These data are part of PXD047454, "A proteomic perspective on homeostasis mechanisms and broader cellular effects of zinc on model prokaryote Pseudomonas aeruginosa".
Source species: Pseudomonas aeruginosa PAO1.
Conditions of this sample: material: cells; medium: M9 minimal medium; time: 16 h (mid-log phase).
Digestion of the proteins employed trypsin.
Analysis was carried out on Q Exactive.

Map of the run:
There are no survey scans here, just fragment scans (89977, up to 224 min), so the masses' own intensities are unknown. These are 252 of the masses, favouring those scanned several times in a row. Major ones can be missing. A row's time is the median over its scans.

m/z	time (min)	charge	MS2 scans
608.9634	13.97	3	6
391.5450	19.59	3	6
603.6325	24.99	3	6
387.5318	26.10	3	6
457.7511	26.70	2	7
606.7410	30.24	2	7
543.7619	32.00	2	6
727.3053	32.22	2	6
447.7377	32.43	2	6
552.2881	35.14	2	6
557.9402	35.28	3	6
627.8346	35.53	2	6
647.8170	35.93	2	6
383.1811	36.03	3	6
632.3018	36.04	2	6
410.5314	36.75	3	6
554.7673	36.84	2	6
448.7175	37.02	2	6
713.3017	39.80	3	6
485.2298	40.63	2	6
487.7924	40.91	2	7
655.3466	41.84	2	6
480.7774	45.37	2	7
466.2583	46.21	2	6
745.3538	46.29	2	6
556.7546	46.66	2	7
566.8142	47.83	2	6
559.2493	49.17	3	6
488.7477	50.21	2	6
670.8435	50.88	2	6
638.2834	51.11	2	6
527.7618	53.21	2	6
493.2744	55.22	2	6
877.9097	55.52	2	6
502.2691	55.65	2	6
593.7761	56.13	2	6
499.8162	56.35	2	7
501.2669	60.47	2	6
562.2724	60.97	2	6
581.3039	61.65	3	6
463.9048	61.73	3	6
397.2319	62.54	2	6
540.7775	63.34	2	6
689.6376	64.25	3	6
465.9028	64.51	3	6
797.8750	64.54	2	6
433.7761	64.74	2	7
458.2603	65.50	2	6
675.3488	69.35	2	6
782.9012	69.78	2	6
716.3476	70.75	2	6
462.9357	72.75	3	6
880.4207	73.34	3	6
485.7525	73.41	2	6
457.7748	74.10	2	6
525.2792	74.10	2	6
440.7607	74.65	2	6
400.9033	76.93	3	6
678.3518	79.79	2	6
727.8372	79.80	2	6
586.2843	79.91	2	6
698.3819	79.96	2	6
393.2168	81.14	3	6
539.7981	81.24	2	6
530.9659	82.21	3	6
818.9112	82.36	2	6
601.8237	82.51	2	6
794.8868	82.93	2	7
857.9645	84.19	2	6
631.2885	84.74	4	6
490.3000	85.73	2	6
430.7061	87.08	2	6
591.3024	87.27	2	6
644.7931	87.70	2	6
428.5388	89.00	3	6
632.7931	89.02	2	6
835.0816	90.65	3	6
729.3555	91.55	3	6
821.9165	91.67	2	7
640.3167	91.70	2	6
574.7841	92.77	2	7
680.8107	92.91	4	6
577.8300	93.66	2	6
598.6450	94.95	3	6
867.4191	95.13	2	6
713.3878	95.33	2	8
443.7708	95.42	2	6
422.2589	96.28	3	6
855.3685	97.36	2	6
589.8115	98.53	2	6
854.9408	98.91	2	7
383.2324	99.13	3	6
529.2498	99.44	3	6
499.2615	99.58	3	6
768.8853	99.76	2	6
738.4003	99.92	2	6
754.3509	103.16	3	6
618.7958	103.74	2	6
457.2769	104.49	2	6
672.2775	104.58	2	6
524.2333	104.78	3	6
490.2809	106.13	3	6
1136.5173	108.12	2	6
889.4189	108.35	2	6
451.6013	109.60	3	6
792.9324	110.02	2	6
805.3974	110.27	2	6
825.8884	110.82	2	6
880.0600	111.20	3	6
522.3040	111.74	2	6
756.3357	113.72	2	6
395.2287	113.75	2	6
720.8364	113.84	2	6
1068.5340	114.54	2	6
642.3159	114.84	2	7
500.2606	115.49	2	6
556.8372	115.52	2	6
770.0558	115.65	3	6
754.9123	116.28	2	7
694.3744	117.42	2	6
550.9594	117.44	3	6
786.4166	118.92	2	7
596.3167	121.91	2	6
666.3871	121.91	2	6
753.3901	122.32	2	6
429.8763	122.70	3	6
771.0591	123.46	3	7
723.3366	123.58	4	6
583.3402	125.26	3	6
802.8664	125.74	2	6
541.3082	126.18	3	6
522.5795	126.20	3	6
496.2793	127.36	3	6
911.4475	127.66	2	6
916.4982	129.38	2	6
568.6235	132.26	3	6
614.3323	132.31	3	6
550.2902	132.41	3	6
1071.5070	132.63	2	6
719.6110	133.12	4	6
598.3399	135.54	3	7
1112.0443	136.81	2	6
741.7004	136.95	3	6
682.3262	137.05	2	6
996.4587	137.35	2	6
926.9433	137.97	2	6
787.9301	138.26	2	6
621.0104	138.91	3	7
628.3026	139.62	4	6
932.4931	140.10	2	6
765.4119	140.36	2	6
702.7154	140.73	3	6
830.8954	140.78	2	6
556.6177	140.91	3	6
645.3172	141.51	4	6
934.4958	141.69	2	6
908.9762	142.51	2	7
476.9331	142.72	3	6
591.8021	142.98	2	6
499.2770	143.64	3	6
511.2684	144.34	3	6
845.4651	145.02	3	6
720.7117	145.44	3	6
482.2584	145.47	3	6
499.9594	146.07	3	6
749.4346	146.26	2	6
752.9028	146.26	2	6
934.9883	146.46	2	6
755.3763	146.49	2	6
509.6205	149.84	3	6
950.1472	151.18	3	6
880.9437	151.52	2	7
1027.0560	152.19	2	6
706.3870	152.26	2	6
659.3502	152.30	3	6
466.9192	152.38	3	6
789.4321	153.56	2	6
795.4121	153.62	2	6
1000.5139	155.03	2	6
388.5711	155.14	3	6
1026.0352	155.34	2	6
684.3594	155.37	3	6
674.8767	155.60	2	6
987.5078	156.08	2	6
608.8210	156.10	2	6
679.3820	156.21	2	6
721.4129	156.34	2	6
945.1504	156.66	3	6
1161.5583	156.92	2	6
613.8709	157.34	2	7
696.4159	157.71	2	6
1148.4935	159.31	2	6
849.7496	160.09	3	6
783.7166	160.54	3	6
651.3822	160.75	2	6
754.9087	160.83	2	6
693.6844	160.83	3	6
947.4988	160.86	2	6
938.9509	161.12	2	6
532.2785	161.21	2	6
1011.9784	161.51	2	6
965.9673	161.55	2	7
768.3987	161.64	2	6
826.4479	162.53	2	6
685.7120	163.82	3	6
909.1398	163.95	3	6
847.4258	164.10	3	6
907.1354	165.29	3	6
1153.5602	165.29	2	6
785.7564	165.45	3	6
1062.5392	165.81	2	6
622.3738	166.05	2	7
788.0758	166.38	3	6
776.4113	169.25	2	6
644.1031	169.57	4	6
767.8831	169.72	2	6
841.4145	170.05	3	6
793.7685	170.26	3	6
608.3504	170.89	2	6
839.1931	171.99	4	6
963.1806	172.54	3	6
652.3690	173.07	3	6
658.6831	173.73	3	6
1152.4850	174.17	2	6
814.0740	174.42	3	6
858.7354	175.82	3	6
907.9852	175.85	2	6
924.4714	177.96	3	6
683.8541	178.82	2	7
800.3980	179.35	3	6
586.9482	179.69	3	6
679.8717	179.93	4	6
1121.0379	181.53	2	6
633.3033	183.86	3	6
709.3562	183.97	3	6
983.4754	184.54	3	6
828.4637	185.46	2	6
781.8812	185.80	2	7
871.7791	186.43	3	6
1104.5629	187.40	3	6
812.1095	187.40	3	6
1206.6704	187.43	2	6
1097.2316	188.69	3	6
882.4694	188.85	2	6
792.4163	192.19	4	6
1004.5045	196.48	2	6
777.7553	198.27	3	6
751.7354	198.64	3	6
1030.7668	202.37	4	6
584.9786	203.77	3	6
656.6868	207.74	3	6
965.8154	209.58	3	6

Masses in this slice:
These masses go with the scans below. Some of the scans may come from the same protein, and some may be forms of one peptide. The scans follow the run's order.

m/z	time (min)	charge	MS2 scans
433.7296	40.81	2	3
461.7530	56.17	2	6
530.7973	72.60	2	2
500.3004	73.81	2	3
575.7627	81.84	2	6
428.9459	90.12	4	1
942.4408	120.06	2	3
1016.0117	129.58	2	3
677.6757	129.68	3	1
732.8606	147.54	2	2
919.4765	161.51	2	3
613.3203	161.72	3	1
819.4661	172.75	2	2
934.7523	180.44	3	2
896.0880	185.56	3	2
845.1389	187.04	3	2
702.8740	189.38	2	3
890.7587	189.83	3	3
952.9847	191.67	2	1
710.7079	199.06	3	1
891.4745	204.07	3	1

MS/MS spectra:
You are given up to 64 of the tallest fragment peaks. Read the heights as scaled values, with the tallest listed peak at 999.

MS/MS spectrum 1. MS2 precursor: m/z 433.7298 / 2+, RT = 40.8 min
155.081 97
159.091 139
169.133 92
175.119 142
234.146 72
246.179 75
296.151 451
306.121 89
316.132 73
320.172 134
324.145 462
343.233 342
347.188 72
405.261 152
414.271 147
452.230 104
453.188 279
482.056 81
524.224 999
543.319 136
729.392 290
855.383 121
Assignment: HWEAPVK
Probability: 0.99
Other candidates: none
Fragment ions:
155.081 97 ?
159.091 139 Imm-W
169.133 92 ?
175.119 142 ?
234.146 72 ?
246.179 75 y2
296.151 451 a2
306.121 89 ?
316.132 73 ?
320.172 134 ?
324.145 462 b2
343.233 342 y3
347.188 72 ?
405.261 152 ?
414.271 147 y4
452.230 104 ?
453.188 279 b3
482.056 81 ?
524.224 999 b4
543.319 136 y5
729.392 290 y6
855.383 121 ?

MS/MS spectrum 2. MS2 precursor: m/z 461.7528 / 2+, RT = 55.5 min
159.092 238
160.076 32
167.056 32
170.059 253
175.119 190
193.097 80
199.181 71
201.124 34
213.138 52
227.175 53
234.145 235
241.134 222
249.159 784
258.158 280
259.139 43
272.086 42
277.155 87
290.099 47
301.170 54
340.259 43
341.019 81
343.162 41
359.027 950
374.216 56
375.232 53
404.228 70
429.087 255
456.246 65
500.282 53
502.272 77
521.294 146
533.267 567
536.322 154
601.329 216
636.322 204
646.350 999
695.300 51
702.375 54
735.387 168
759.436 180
Assignment: YLIEQTR
Probability: 0.99
Other candidates: none
Fragment ions:
159.092 238 ?
160.076 32 ?
167.056 32 ?
170.059 253 ?
175.119 190 y1
193.097 80 ?
199.181 71 int LI-CO
201.124 34 ?
213.138 52 ?
227.175 53 int LI
234.145 235 ?
241.134 222 ?
249.159 784 a2
258.158 280 y2-H2O
259.139 43 ?
272.086 42 ?
277.155 87 b2
290.099 47 ?
301.170 54 ?
340.259 43 ?
341.019 81 ?
343.162 41 ?
359.027 950 ?
374.216 56 ?
375.232 53 ?
404.228 70 y3
429.087 255 ?
456.246 65 ?
500.282 53 ?
502.272 77 ?
521.294 146 ?
533.267 567 y4
536.322 154 ?
601.329 216 ?
636.322 204 ?
646.350 999 y5
695.300 51 ?
702.375 54 ?
735.387 168 ?
759.436 180 y6

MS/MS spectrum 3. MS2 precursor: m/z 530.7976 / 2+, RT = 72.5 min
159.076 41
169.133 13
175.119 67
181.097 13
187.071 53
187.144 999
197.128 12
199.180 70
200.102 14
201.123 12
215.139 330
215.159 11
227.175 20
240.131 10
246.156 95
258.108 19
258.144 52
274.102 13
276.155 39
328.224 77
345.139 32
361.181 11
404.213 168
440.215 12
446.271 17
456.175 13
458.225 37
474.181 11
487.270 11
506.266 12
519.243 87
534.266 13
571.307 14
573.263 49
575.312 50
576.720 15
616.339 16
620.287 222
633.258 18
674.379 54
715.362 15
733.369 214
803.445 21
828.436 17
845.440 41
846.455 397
Assignment: TILLTDGAEK
Probability: 0.99
Other candidates: none
Fragment ions:
159.076 41 ?
169.133 13 ?
175.119 67 ?
181.097 13 ?
187.071 53 ?
187.144 999 a2
197.128 12 b2-H2O
199.180 70 int IL-CO
200.102 14 ?
201.123 12 ?
215.139 330 b2
215.159 11 ?
227.175 20 int IL
240.131 10 ?
246.156 95 ?
258.108 19 int GAE
258.144 52 y2-H2O
274.102 13 int TDG
276.155 39 y2
328.224 77 b3
345.139 32 int TDGA
361.181 11 ?
404.213 168 y4
440.215 12 ?
446.271 17 ?
456.175 13 ?
458.225 37 ?
474.181 11 ?
487.270 11 ?
506.266 12 ?
519.243 87 y5
534.266 13 ?
571.307 14 ?
573.263 49 ?
575.312 50 ?
576.720 15 ?
616.339 16 ?
620.287 222 y6
633.258 18 ?
674.379 54 ?
715.362 15 y7-H2O
733.369 214 y7
803.445 21 ?
828.436 17 y8-H2O
845.440 41 ?
846.455 397 y8

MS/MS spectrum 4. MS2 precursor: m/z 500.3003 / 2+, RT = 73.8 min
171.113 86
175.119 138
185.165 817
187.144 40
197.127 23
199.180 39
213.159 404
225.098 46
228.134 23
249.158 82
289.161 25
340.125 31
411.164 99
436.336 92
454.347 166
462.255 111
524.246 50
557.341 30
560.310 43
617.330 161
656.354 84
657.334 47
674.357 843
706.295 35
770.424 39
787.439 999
Assignment: VIIGGSALNR
Probability: 0.99
Other candidates: none
Fragment ions:
171.113 86 int IG
175.119 138 y1
185.165 817 a2
187.144 40 ?
197.127 23 ?
199.180 39 ?
213.159 404 b2
225.098 46 ?
228.134 23 int LN
249.158 82 ?
289.161 25 y2
340.125 31 ?
411.164 99 ?
436.336 92 ?
454.347 166 ?
462.255 111 ?
524.246 50 ?
557.341 30 ?
560.310 43 y5
617.330 161 y6
656.354 84 ?
657.334 47 y7-NH3
674.357 843 y7
706.295 35 ?
770.424 39 ?
787.439 999 y8

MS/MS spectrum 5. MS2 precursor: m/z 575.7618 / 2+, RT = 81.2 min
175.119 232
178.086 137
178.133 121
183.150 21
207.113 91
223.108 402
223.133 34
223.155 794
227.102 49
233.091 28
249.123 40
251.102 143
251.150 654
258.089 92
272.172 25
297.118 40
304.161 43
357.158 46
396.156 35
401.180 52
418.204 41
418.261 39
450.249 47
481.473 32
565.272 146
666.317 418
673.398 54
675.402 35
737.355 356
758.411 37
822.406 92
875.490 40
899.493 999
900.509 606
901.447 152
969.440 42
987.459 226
Assignment: YSYATFNER
Probability: 0.99
Other candidates: none
Fragment ions:
175.119 232 y1
178.086 137 ?
178.133 121 ?
183.150 21 ?
207.113 91 ?
223.108 402 a2
223.133 34 ?
223.155 794 ?
227.102 49 ?
233.091 28 b2-H2O
249.123 40 ?
251.102 143 b2
251.150 654 ?
258.089 92 ?
272.172 25 ?
297.118 40 ?
304.161 43 y2
357.158 46 ?
396.156 35 b3-H2O
401.180 52 y3-NH3
418.204 41 y3
418.261 39 ?
450.249 47 ?
481.473 32 ?
565.272 146 y4
666.317 418 y5
673.398 54 ?
675.402 35 ?
737.355 356 y6
758.411 37 ?
822.406 92 ?
875.490 40 ?
899.493 999 ?
900.509 606 ?
901.447 152 ?
969.440 42 y8-H2O
987.459 226 y8

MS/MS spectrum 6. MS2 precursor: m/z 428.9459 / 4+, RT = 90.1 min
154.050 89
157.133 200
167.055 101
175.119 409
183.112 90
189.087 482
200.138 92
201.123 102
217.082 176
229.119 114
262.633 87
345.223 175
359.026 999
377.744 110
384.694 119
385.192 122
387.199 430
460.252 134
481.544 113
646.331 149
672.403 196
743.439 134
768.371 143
Assignment: none found

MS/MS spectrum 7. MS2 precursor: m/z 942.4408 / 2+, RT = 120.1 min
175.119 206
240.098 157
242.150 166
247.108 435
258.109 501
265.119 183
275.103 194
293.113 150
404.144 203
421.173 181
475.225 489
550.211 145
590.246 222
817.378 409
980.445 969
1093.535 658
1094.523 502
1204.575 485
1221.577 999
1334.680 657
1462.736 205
Assignment: EYEQIQIYNIDNGER
Probability: 0.99
Other candidates: none
Fragment ions:
175.119 206 y1
240.098 157 int EQ-H2O
242.150 166 int QI
247.108 435 ?
258.109 501 int EQ
265.119 183 a2
275.103 194 b2-H2O
293.113 150 b2
404.144 203 b3-H2O
421.173 181 int YEQ
475.225 489 y4
550.211 145 b4
590.246 222 y5
817.378 409 y7
980.445 969 y8
1093.535 658 y9
1094.523 502 ?
1204.575 485 y10-NH3
1221.577 999 y10
1334.680 657 y11
1462.736 205 y12

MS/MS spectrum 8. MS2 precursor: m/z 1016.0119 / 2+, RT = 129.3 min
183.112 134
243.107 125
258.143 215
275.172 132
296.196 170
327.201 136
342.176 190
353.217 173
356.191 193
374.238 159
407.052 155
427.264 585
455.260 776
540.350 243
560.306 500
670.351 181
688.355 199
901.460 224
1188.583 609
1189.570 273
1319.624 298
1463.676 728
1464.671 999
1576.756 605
Assignment: GALGGVLGSMGTENVQGEVQK
Probability: 0.99
Other candidates: none
Fragment ions:
183.112 134 ?
243.107 125 ?
258.143 215 y2-NH3
275.172 132 y2
296.196 170 ?
327.201 136 int LGGV
342.176 190 int NVQ
353.217 173 ?
356.191 193 b5
374.238 159 y3
407.052 155 ?
427.264 585 a6
455.260 776 b6
540.350 243 ?
560.306 500 y5
670.351 181 y6-H2O
688.355 199 y6
901.460 224 y8
1188.583 609 y11
1189.570 273 ?
1319.624 298 y12
1463.676 728 y14
1464.671 999 y14+i
1576.756 605 y15

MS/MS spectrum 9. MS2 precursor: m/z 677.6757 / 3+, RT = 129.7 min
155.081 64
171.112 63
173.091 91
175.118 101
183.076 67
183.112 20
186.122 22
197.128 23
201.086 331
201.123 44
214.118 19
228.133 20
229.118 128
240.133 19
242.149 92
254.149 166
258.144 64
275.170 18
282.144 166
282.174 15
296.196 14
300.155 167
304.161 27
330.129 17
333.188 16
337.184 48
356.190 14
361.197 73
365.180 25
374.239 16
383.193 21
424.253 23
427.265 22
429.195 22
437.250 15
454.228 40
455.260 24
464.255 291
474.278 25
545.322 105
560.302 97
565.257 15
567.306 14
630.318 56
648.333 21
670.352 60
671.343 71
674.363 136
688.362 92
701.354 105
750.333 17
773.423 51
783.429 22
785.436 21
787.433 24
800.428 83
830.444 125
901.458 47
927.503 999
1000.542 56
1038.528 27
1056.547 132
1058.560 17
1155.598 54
Same neutral mass as scan 8, in a different charge state and at about the same time. Shared peaks include that scan's b5, b6, y2, y3, y5 and y6.
Assignment: GALGGVLGSMGTENVQGEVQK
Probability: 0.90
Other candidates: none
Fragment ions:
155.081 64 ?
171.112 63 ?
173.091 91 ?
175.118 101 ?
183.076 67 ?
183.112 20 ?
186.122 22 ?
197.128 23 ?
201.086 331 ?
201.123 44 ?
214.118 19 ?
228.133 20 ?
229.118 128 ?
240.133 19 ?
242.149 92 b3
254.149 166 ?
258.144 64 y2-NH3
275.170 18 y2
282.144 166 ?
282.174 15 ?
296.196 14 ?
300.155 167 ?
304.161 27 ?
330.129 17 ?
333.188 16 ?
337.184 48 ?
356.190 14 b5
361.197 73 ?
365.180 25 ?
374.239 16 y3
383.193 21 ?
424.253 23 ?
427.265 22 a6
429.195 22 ?
437.250 15 b6-H2O
454.228 40 ?
455.260 24 b6
464.255 291 ?
474.278 25 ?
545.322 105 ?
560.302 97 y5
565.257 15 ?
567.306 14 ?
630.318 56 ?
648.333 21 ?
670.352 60 y6-H2O
671.343 71 ?
674.363 136 ?
688.362 92 y6
701.354 105 ?
750.333 17 ?
773.423 51 ?
783.429 22 ?
785.436 21 ?
787.433 24 y7
800.428 83 ?
830.444 125 ?
901.458 47 ?
927.503 999 ?
1000.542 56 ?
1038.528 27 ?
1056.547 132 ?
1058.560 17 ?
1155.598 54 ?
Likely interfering peptide: EAVEPGVEAIWR (2+, m/z 678.35): y1 175.118, b2 201.086, b3 300.155, y2 361.197, b4 429.195, y3 474.278, y4 545.322, y5 674.363, y6 773.423, y7 830.444, y8 927.503, y9 1056.547

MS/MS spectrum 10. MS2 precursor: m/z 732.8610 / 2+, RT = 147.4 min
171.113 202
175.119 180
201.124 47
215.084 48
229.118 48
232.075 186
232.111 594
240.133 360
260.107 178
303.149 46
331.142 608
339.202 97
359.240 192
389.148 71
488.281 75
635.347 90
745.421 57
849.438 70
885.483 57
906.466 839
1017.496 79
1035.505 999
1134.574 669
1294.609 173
Assignment: VAC[+57.0215]VEGDVFEALR
Probability: 0.99
Other candidates: none
Fragment ions:
171.113 202 b2
175.119 180 y1
201.124 47 int VE-CO
215.084 48 ?
229.118 48 int VE
232.075 186 int AC[+57.0215]
232.111 594 int C[+57.0215]V-CO
240.133 360 ?
260.107 178 int C[+57.0215]V
303.149 46 a3
331.142 608 b3
339.202 97 ?
359.240 192 y3
389.148 71 int C[+57.0215]VE
488.281 75 y4
635.347 90 y5
745.421 57 ?
849.438 70 y7
885.483 57 ?
906.466 839 y8
1017.496 79 y9-H2O
1035.505 999 y9
1134.574 669 y10
1294.609 173 y11

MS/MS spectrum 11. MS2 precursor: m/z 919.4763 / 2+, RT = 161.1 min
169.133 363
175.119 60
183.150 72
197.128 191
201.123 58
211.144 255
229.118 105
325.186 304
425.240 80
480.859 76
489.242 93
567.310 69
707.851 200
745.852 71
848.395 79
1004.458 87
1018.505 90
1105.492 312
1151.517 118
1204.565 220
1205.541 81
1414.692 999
Assignment: AGVPVPLVDAAIMDEQGR
Probability: 0.90
Other candidates: none
Fragment ions:
169.133 363 int VP-CO
175.119 60 y1
183.150 72 int PL-CO
197.128 191 int VP
201.123 58 ?
211.144 255 int PL
229.118 105 ?
325.186 304 b4
425.240 80 int PLVD
480.859 76 ?
489.242 93 y4
567.310 69 int PLVDAA
707.851 200 y13²⁺
745.852 71 ?
848.395 79 y7
1004.458 87 ?
1018.505 90 ?
1105.492 312 y10
1151.517 118 ?
1204.565 220 y11
1205.541 81 ?
1414.692 999 y13

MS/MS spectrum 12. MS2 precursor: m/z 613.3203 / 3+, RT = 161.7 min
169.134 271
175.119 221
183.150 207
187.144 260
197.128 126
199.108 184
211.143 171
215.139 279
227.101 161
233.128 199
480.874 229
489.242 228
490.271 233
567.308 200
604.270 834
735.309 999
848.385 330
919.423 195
Same neutral mass as scan 11, in a different charge state. Recurring here: that scan's y1, y4 and y7.
Assignment: AGVPVPLVDAAIMDEQGR
Probability: 0.90
Other candidates: none
Fragment ions:
169.134 271 int VP-CO
175.119 221 y1
183.150 207 int PL-CO
187.144 260 ?
197.128 126 int VP
199.108 184 ?
211.143 171 int PL
215.139 279 ?
227.101 161 ?
233.128 199 ?
480.874 229 ?
489.242 228 y4
490.271 233 ?
567.308 200 ?
604.270 834 y5
735.309 999 y6
848.385 330 y7
919.423 195 y8

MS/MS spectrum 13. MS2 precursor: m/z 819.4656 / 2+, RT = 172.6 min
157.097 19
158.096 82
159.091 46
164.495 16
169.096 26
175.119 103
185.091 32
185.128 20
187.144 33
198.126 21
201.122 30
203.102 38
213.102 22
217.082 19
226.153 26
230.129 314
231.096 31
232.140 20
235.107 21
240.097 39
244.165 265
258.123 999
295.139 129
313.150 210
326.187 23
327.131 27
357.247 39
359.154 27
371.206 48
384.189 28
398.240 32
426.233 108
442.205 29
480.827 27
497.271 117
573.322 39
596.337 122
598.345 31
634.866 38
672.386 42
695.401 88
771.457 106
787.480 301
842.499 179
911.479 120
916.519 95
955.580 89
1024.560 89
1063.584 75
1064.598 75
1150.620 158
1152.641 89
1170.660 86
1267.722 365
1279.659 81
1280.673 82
Assignment: WAIPSQIAVVTDIPK
Probability: 0.99
Other candidates: none
Fragment ions:
157.097 19 int PS-CO
158.096 82 ?
159.091 46 Imm-W
164.495 16 ?
169.096 26 ?
175.119 103 ?
185.091 32 int PS
185.128 20 int AI
187.144 33 ?
198.126 21 ?
201.122 30 int VT
203.102 38 ?
213.102 22 ?
217.082 19 int TD
226.153 26 y2-H2O
230.129 314 a2
231.096 31 ?
232.140 20 ?
235.107 21 ?
240.097 39 ?
244.165 265 y2
258.123 999 b2
295.139 129 int PSQ-H2O
313.150 210 int PSQ
326.187 23 ?
327.131 27 ?
357.247 39 y3
359.154 27 ?
371.206 48 b3
384.189 28 ?
398.240 32 ?
426.233 108 int IPSQ
442.205 29 ?
480.827 27 ?
497.271 117 int PSQIA
573.322 39 y5
596.337 122 int PSQIAV
598.345 31 ?
634.866 38 ?
672.386 42 y6
695.401 88 ?
771.457 106 y7
787.480 301 ?
842.499 179 y8
911.479 120 ?
916.519 95 ?
955.580 89 y9
1024.560 89 ?
1063.584 75 ?
1064.598 75 ?
1150.620 158 ?
1152.641 89 ?
1170.660 86 y11
1267.722 365 y12
1279.659 81 ?
1280.673 82 ?
Likely interfering peptide: TEQESFEPAAFLLR (2+, m/z 819.41): y1 175.119, b2 231.096, b3 359.154, y7 787.480, y8 916.519, y9 1063.584, y10 1150.620, y11 1279.659

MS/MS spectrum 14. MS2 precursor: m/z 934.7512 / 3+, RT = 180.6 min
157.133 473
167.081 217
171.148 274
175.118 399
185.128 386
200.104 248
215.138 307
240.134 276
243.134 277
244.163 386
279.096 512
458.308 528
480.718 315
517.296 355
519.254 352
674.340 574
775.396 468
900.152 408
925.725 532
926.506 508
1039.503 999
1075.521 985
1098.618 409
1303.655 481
Assignment: YDFPDFDENSIATTFYTTGTTGNPK
Probability: 0.60
Other candidates: none
Fragment ions:
157.133 473 ?
167.081 217 ?
171.148 274 ?
175.118 399 ?
185.128 386 ?
200.104 248 ?
215.138 307 ?
240.134 276 ?
243.134 277 ?
244.163 386 y2
279.096 512 b2
458.308 528 ?
480.718 315 ?
517.296 355 ?
519.254 352 ?
674.340 574 y7
775.396 468 y8
900.152 408 ?
925.725 532 ?
926.506 508 ?
1039.503 999 y10
1075.521 985 ?
1098.618 409 ?
1303.655 481 ?

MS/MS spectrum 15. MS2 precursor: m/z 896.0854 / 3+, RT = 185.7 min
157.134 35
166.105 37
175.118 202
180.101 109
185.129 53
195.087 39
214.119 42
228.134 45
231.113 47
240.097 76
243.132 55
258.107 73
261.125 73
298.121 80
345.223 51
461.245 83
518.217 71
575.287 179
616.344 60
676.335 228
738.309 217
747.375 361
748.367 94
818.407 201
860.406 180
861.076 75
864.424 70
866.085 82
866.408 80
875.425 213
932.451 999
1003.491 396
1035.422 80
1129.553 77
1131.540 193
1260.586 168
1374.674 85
Assignment: LM[+15.9949]YEANPMSFIIEQAGGAATNGTQR
Probability: 0.90
Other candidates: none
Fragment ions:
157.134 35 ?
166.105 37 ?
175.118 202 y1
180.101 109 ?
185.129 53 ?
195.087 39 ?
214.119 42 ?
228.134 45 ?
231.113 47 ?
240.097 76 int EQ-H2O
243.132 55 int IE
258.107 73 int EQ
261.125 73 b2
298.121 80 ?
345.223 51 ?
461.245 83 y4
518.217 71 ?
575.287 179 y5
616.344 60 ?
676.335 228 y6
738.309 217 b6
747.375 361 y7
748.367 94 ?
818.407 201 y8
860.406 180 ?
861.076 75 ?
864.424 70 ?
866.085 82 ?
866.408 80 ?
875.425 213 y9
932.451 999 y10
1003.491 396 y11
1035.422 80 b9-H2O
1129.553 77 ?
1131.540 193 y12
1260.586 168 y13
1374.674 85 ?

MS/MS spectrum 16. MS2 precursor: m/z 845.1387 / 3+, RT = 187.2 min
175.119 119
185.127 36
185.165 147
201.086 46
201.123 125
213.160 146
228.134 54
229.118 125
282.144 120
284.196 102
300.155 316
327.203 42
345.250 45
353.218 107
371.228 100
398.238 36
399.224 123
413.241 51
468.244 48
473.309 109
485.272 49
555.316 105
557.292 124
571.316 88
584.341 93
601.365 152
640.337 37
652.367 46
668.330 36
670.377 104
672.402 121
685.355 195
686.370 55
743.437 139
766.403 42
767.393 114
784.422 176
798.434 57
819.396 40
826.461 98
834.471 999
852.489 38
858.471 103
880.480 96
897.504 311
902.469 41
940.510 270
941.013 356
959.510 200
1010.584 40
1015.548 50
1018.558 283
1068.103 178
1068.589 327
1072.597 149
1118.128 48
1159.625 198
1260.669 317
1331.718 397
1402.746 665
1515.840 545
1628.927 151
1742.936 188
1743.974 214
Assignment: EVAVVGVPDPQWGERPFALLVVR
Probability: 0.90
Other candidates: none
Fragment ions:
175.119 119 y1
185.127 36 ?
185.165 147 ?
201.086 46 ?
201.123 125 a2
213.160 146 ?
228.134 54 ?
229.118 125 b2
282.144 120 b3-H2O
284.196 102 ?
300.155 316 b3
327.203 42 int AVVG
345.250 45 ?
353.218 107 int VGVP
371.228 100 a4
398.238 36 ?
399.224 123 b4
413.241 51 ?
468.244 48 ?
473.309 109 ?
485.272 49 ?
555.316 105 b6
557.292 124 ?
571.316 88 ?
584.341 93 ?
601.365 152 ?
640.337 37 ?
652.367 46 ?
668.330 36 ?
670.377 104 ?
672.402 121 ?
685.355 195 ?
686.370 55 ?
743.437 139 ?
766.403 42 ?
767.393 114 ?
784.422 176 ?
798.434 57 ?
819.396 40 ?
826.461 98 ?
834.471 999 y14²⁺
852.489 38 ?
858.471 103 ?
880.480 96 ?
897.504 311 ?
902.469 41 ?
940.510 270 y16²⁺
941.013 356 y16²⁺+i
959.510 200 ?
1010.584 40 ?
1015.548 50 ?
1018.558 283 y18²⁺
1068.103 178 ?
1068.589 327 ?
1072.597 149 ?
1118.128 48 ?
1159.625 198 ?
1260.669 317 ?
1331.718 397 ?
1402.746 665 ?
1515.840 545 ?
1628.927 151 ?
1742.936 188 ?
1743.974 214 ?

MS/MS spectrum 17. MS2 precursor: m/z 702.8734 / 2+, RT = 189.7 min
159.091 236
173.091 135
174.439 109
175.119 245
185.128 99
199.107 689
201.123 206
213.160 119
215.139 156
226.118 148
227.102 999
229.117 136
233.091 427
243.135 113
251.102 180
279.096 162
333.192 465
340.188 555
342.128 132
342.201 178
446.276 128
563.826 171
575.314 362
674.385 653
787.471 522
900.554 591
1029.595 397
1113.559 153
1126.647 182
Assignment: YDPELLVELWK
Probability: 0.99
Other candidates: none
Fragment ions:
159.091 236 Imm-W
173.091 135 ?
174.439 109 ?
175.119 245 ?
185.128 99 ?
199.107 689 int PE-CO
201.123 206 int VE-CO
213.160 119 int LV
215.139 156 int EL-CO
226.118 148 ?
227.102 999 int PE
229.117 136 int VE
233.091 427 ?
243.135 113 int EL
251.102 180 a2
279.096 162 b2
333.192 465 y2
340.188 555 int PEL
342.128 132 int DPE
342.201 178 int LVE
446.276 128 y3
563.826 171 y9²⁺
575.314 362 y4
674.385 653 y5
787.471 522 y6
900.554 591 y7
1029.595 397 y8
1113.559 153 ?
1126.647 182 y9

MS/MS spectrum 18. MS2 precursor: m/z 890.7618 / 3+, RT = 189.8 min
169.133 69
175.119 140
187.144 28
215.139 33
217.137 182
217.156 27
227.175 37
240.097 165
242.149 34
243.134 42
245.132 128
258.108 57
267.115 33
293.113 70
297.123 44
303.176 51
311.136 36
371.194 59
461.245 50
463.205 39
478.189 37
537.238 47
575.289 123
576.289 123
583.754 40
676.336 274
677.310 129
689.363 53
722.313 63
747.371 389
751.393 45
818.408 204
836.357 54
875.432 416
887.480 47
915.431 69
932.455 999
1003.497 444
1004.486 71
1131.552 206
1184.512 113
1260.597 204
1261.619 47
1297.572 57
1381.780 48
Relative to scan 15, this peptide measures about 15.97 Da lighter. The peaks in common include scan 15's y6, y7, y8, y9, y10, y11, y12 and y13.
Assignment: LMYEANPMSFIIEQAGGAATNGTQR
Probability: 0.99
Other candidates: none
Fragment ions:
169.133 69 ?
175.119 140 y1
187.144 28 ?
215.139 33 int IE-CO
217.137 182 a2
217.156 27 ?
227.175 37 int II
240.097 165 int EQ-H2O
242.149 34 ?
243.134 42 int IE
245.132 128 b2
258.108 57 int EQ
267.115 33 ?
293.113 70 int YE
297.123 44 ?
303.176 51 y2
311.136 36 ?
371.194 59 int IEQ
461.245 50 y4
463.205 39 ?
478.189 37 int YEAN
537.238 47 b4
575.289 123 y5
576.289 123 int PMSFI
583.754 40 ?
676.336 274 y6
677.310 129 ?
689.363 53 ?
722.313 63 b6
747.371 389 y7
751.393 45 ?
818.408 204 y8
836.357 54 ?
875.432 416 y9
887.480 47 ?
915.431 69 y10-NH3
932.455 999 y10
1003.497 444 y11
1004.486 71 ?
1131.552 206 y12
1184.512 113 b10
1260.597 204 y13
1261.619 47 ?
1297.572 57 ?
1381.780 48 ?

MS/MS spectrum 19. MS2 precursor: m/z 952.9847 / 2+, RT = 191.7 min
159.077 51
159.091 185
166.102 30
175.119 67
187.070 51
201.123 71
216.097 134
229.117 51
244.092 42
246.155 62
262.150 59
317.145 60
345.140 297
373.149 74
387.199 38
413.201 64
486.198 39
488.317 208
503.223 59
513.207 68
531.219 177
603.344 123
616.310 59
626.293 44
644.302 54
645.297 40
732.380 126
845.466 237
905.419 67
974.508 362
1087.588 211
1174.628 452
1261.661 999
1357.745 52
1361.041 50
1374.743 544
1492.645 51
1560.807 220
Assignment: TGGEWLSSLELEDLISR
Probability: 0.99
Other candidates: none
Fragment ions:
159.077 51 b2
159.091 185 Imm-W
166.102 30 ?
175.119 67 y1
187.070 51 int GE
201.123 71 int LS
216.097 134 b3
229.117 51 int DL
244.092 42 int GGE
246.155 62 ?
262.150 59 y2
317.145 60 a4
345.140 297 b4
373.149 74 int GEW
387.199 38 int WLS
413.201 64 ?
486.198 39 ?
488.317 208 y4
503.223 59 a5
513.207 68 b5-H2O
531.219 177 b5
603.344 123 y5
616.310 59 a6
626.293 44 b6-H2O
644.302 54 b6
645.297 40 ?
732.380 126 y6
845.466 237 y7
905.419 67 ?
974.508 362 y8
1087.588 211 y9
1174.628 452 y10
1261.661 999 y11
1357.745 52 ?
1361.041 50 ?
1374.743 544 y12
1492.645 51 ?
1560.807 220 y13

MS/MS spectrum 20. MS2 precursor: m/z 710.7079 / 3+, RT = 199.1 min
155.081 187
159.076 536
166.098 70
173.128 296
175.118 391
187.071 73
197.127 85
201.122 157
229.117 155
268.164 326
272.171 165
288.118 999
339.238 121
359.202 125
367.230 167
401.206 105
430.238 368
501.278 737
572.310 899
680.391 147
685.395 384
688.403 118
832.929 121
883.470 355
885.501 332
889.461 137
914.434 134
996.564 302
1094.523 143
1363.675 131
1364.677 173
Assignment: SAELPGLVGEYESLLAAASPR
Probability: 0.99
Other candidates: none
Fragment ions:
155.081 187 int PG
159.076 536 b2
166.098 70 ?
173.128 296 int SL-CO
175.118 391 y1
187.071 73 int GE
197.127 85 ?
201.122 157 int SL
229.117 155 ?
268.164 326 int LPG
272.171 165 y2
288.118 999 b3
339.238 121 ?
359.202 125 y3
367.230 167 int PGLV
401.206 105 b4
430.238 368 y4
501.278 737 y5
572.310 899 y6
680.391 147 ?
685.395 384 y7
688.403 118 ?
832.929 121 ?
883.470 355 ?
885.501 332 y9
889.461 137 ?
914.434 134 ?
996.564 302 ?
1094.523 143 ?
1363.675 131 y13
1364.677 173 y13+i

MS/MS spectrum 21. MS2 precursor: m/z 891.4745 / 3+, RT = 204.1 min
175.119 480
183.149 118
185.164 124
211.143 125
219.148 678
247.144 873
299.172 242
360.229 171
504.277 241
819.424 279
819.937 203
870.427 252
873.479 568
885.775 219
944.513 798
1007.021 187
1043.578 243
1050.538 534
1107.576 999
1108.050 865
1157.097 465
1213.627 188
Assignment: FVLVNSEFVPLYQAVAGQLATVER with a sodium ion in place of a proton (+21.982 Da) (unlocalised)
Probability: 0.40
Other candidates: none
Fragment ions:
175.119 480 y1
183.149 118 int PL-CO
185.164 124 ?
211.143 125 int PL
219.148 678 a2
247.144 873 b2
299.172 242 int QAV
360.229 171 b3
504.277 241 y4
819.424 279 ?
819.937 203 ?
870.427 252 ?
873.479 568 y8
885.775 219 ?
944.513 798 y9
1007.021 187 y18²⁺
1043.578 243 y10
1050.538 534 y19²⁺
1107.576 999 y20²⁺
1108.050 865 ?
1157.097 465 y21²⁺
1213.627 188 y22²⁺

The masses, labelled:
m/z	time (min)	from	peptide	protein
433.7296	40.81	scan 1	HWEAPVK	fbp
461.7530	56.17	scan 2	YLIEQTR	fbp
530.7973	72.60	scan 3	TILLTDGAEK	Probable medium-chain acyl-CoA ligase (Q9HX89)
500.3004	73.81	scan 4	VIIGGSALNR	Probable medium-chain acyl-CoA ligase (Q9HX89)
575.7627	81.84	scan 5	YSYATFNER	Probable medium-chain acyl-CoA ligase (Q9HX89)
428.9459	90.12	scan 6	unknown	-
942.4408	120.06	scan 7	EYEQIQIYNIDNGER	panD
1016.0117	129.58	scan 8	GALGGVLGSMGTENVQGEVQK	fbp
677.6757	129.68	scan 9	GALGGVLGSMGTENVQGEVQK	fbp
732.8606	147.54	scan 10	VAC[+57.0215]VEGDVFEALR	Uncharacterized protein (Q9I6D9)
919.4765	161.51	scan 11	AGVPVPLVDAAIMDEQGR	Probable medium-chain acyl-CoA ligase (Q9HX89)
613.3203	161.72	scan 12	AGVPVPLVDAAIMDEQGR	Probable medium-chain acyl-CoA ligase (Q9HX89)
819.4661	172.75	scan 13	WAIPSQIAVVTDIPK	Probable medium-chain acyl-CoA ligase (Q9HX89)
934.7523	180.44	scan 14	YDFPDFDENSIATTFYTTGTTGNPK (uncertain)	Probable medium-chain acyl-CoA ligase (Q9HX89), if the peptide is right
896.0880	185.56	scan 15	LM[+15.9949]YEANPMSFIIEQAGGAATNGTQR	fbp
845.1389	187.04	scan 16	EVAVVGVPDPQWGERPFALLVVR	Probable medium-chain acyl-CoA ligase (Q9HX89)
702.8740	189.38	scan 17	YDPELLVELWK	Probable medium-chain acyl-CoA ligase (Q9HX89)
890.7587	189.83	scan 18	LMYEANPMSFIIEQAGGAATNGTQR	fbp
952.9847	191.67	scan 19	TGGEWLSSLELEDLISR	Probable medium-chain acyl-CoA ligase (Q9HX89)
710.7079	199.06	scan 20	SAELPGLVGEYESLLAAASPR	Probable medium-chain acyl-CoA ligase (Q9HX89)
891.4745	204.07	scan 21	FVLVNSEFVPLYQAVAGQLATVER and a sodium ion in place of a proton (+21.982 Da), position not fixed by the fragments (only a guess)	Probable medium-chain acyl-CoA ligase (Q9HX89), if the peptide is right

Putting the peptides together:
- Scans 1, 2, 8, 9, 15 and 18: 4 peptides of Fructose-1,6-bisphosphatase class 1 (fbp, Q9HU73). These scans cover residues 9-15, 44-64, 217-223 and 280-304 of its 336 residues.
- Scans 3, 4, 5, 11, 12, 13, 16, 17, 19 and 20: 9 peptides of Probable medium-chain acyl-CoA ligase (PA3924, Q9HX89). These scans cover residues 44-52, 142-172, 263-273, 306-315, 365-382, 447-463, 469-491 and 517-531 of its 560 residues. Scans 14 and 21 may belong here too.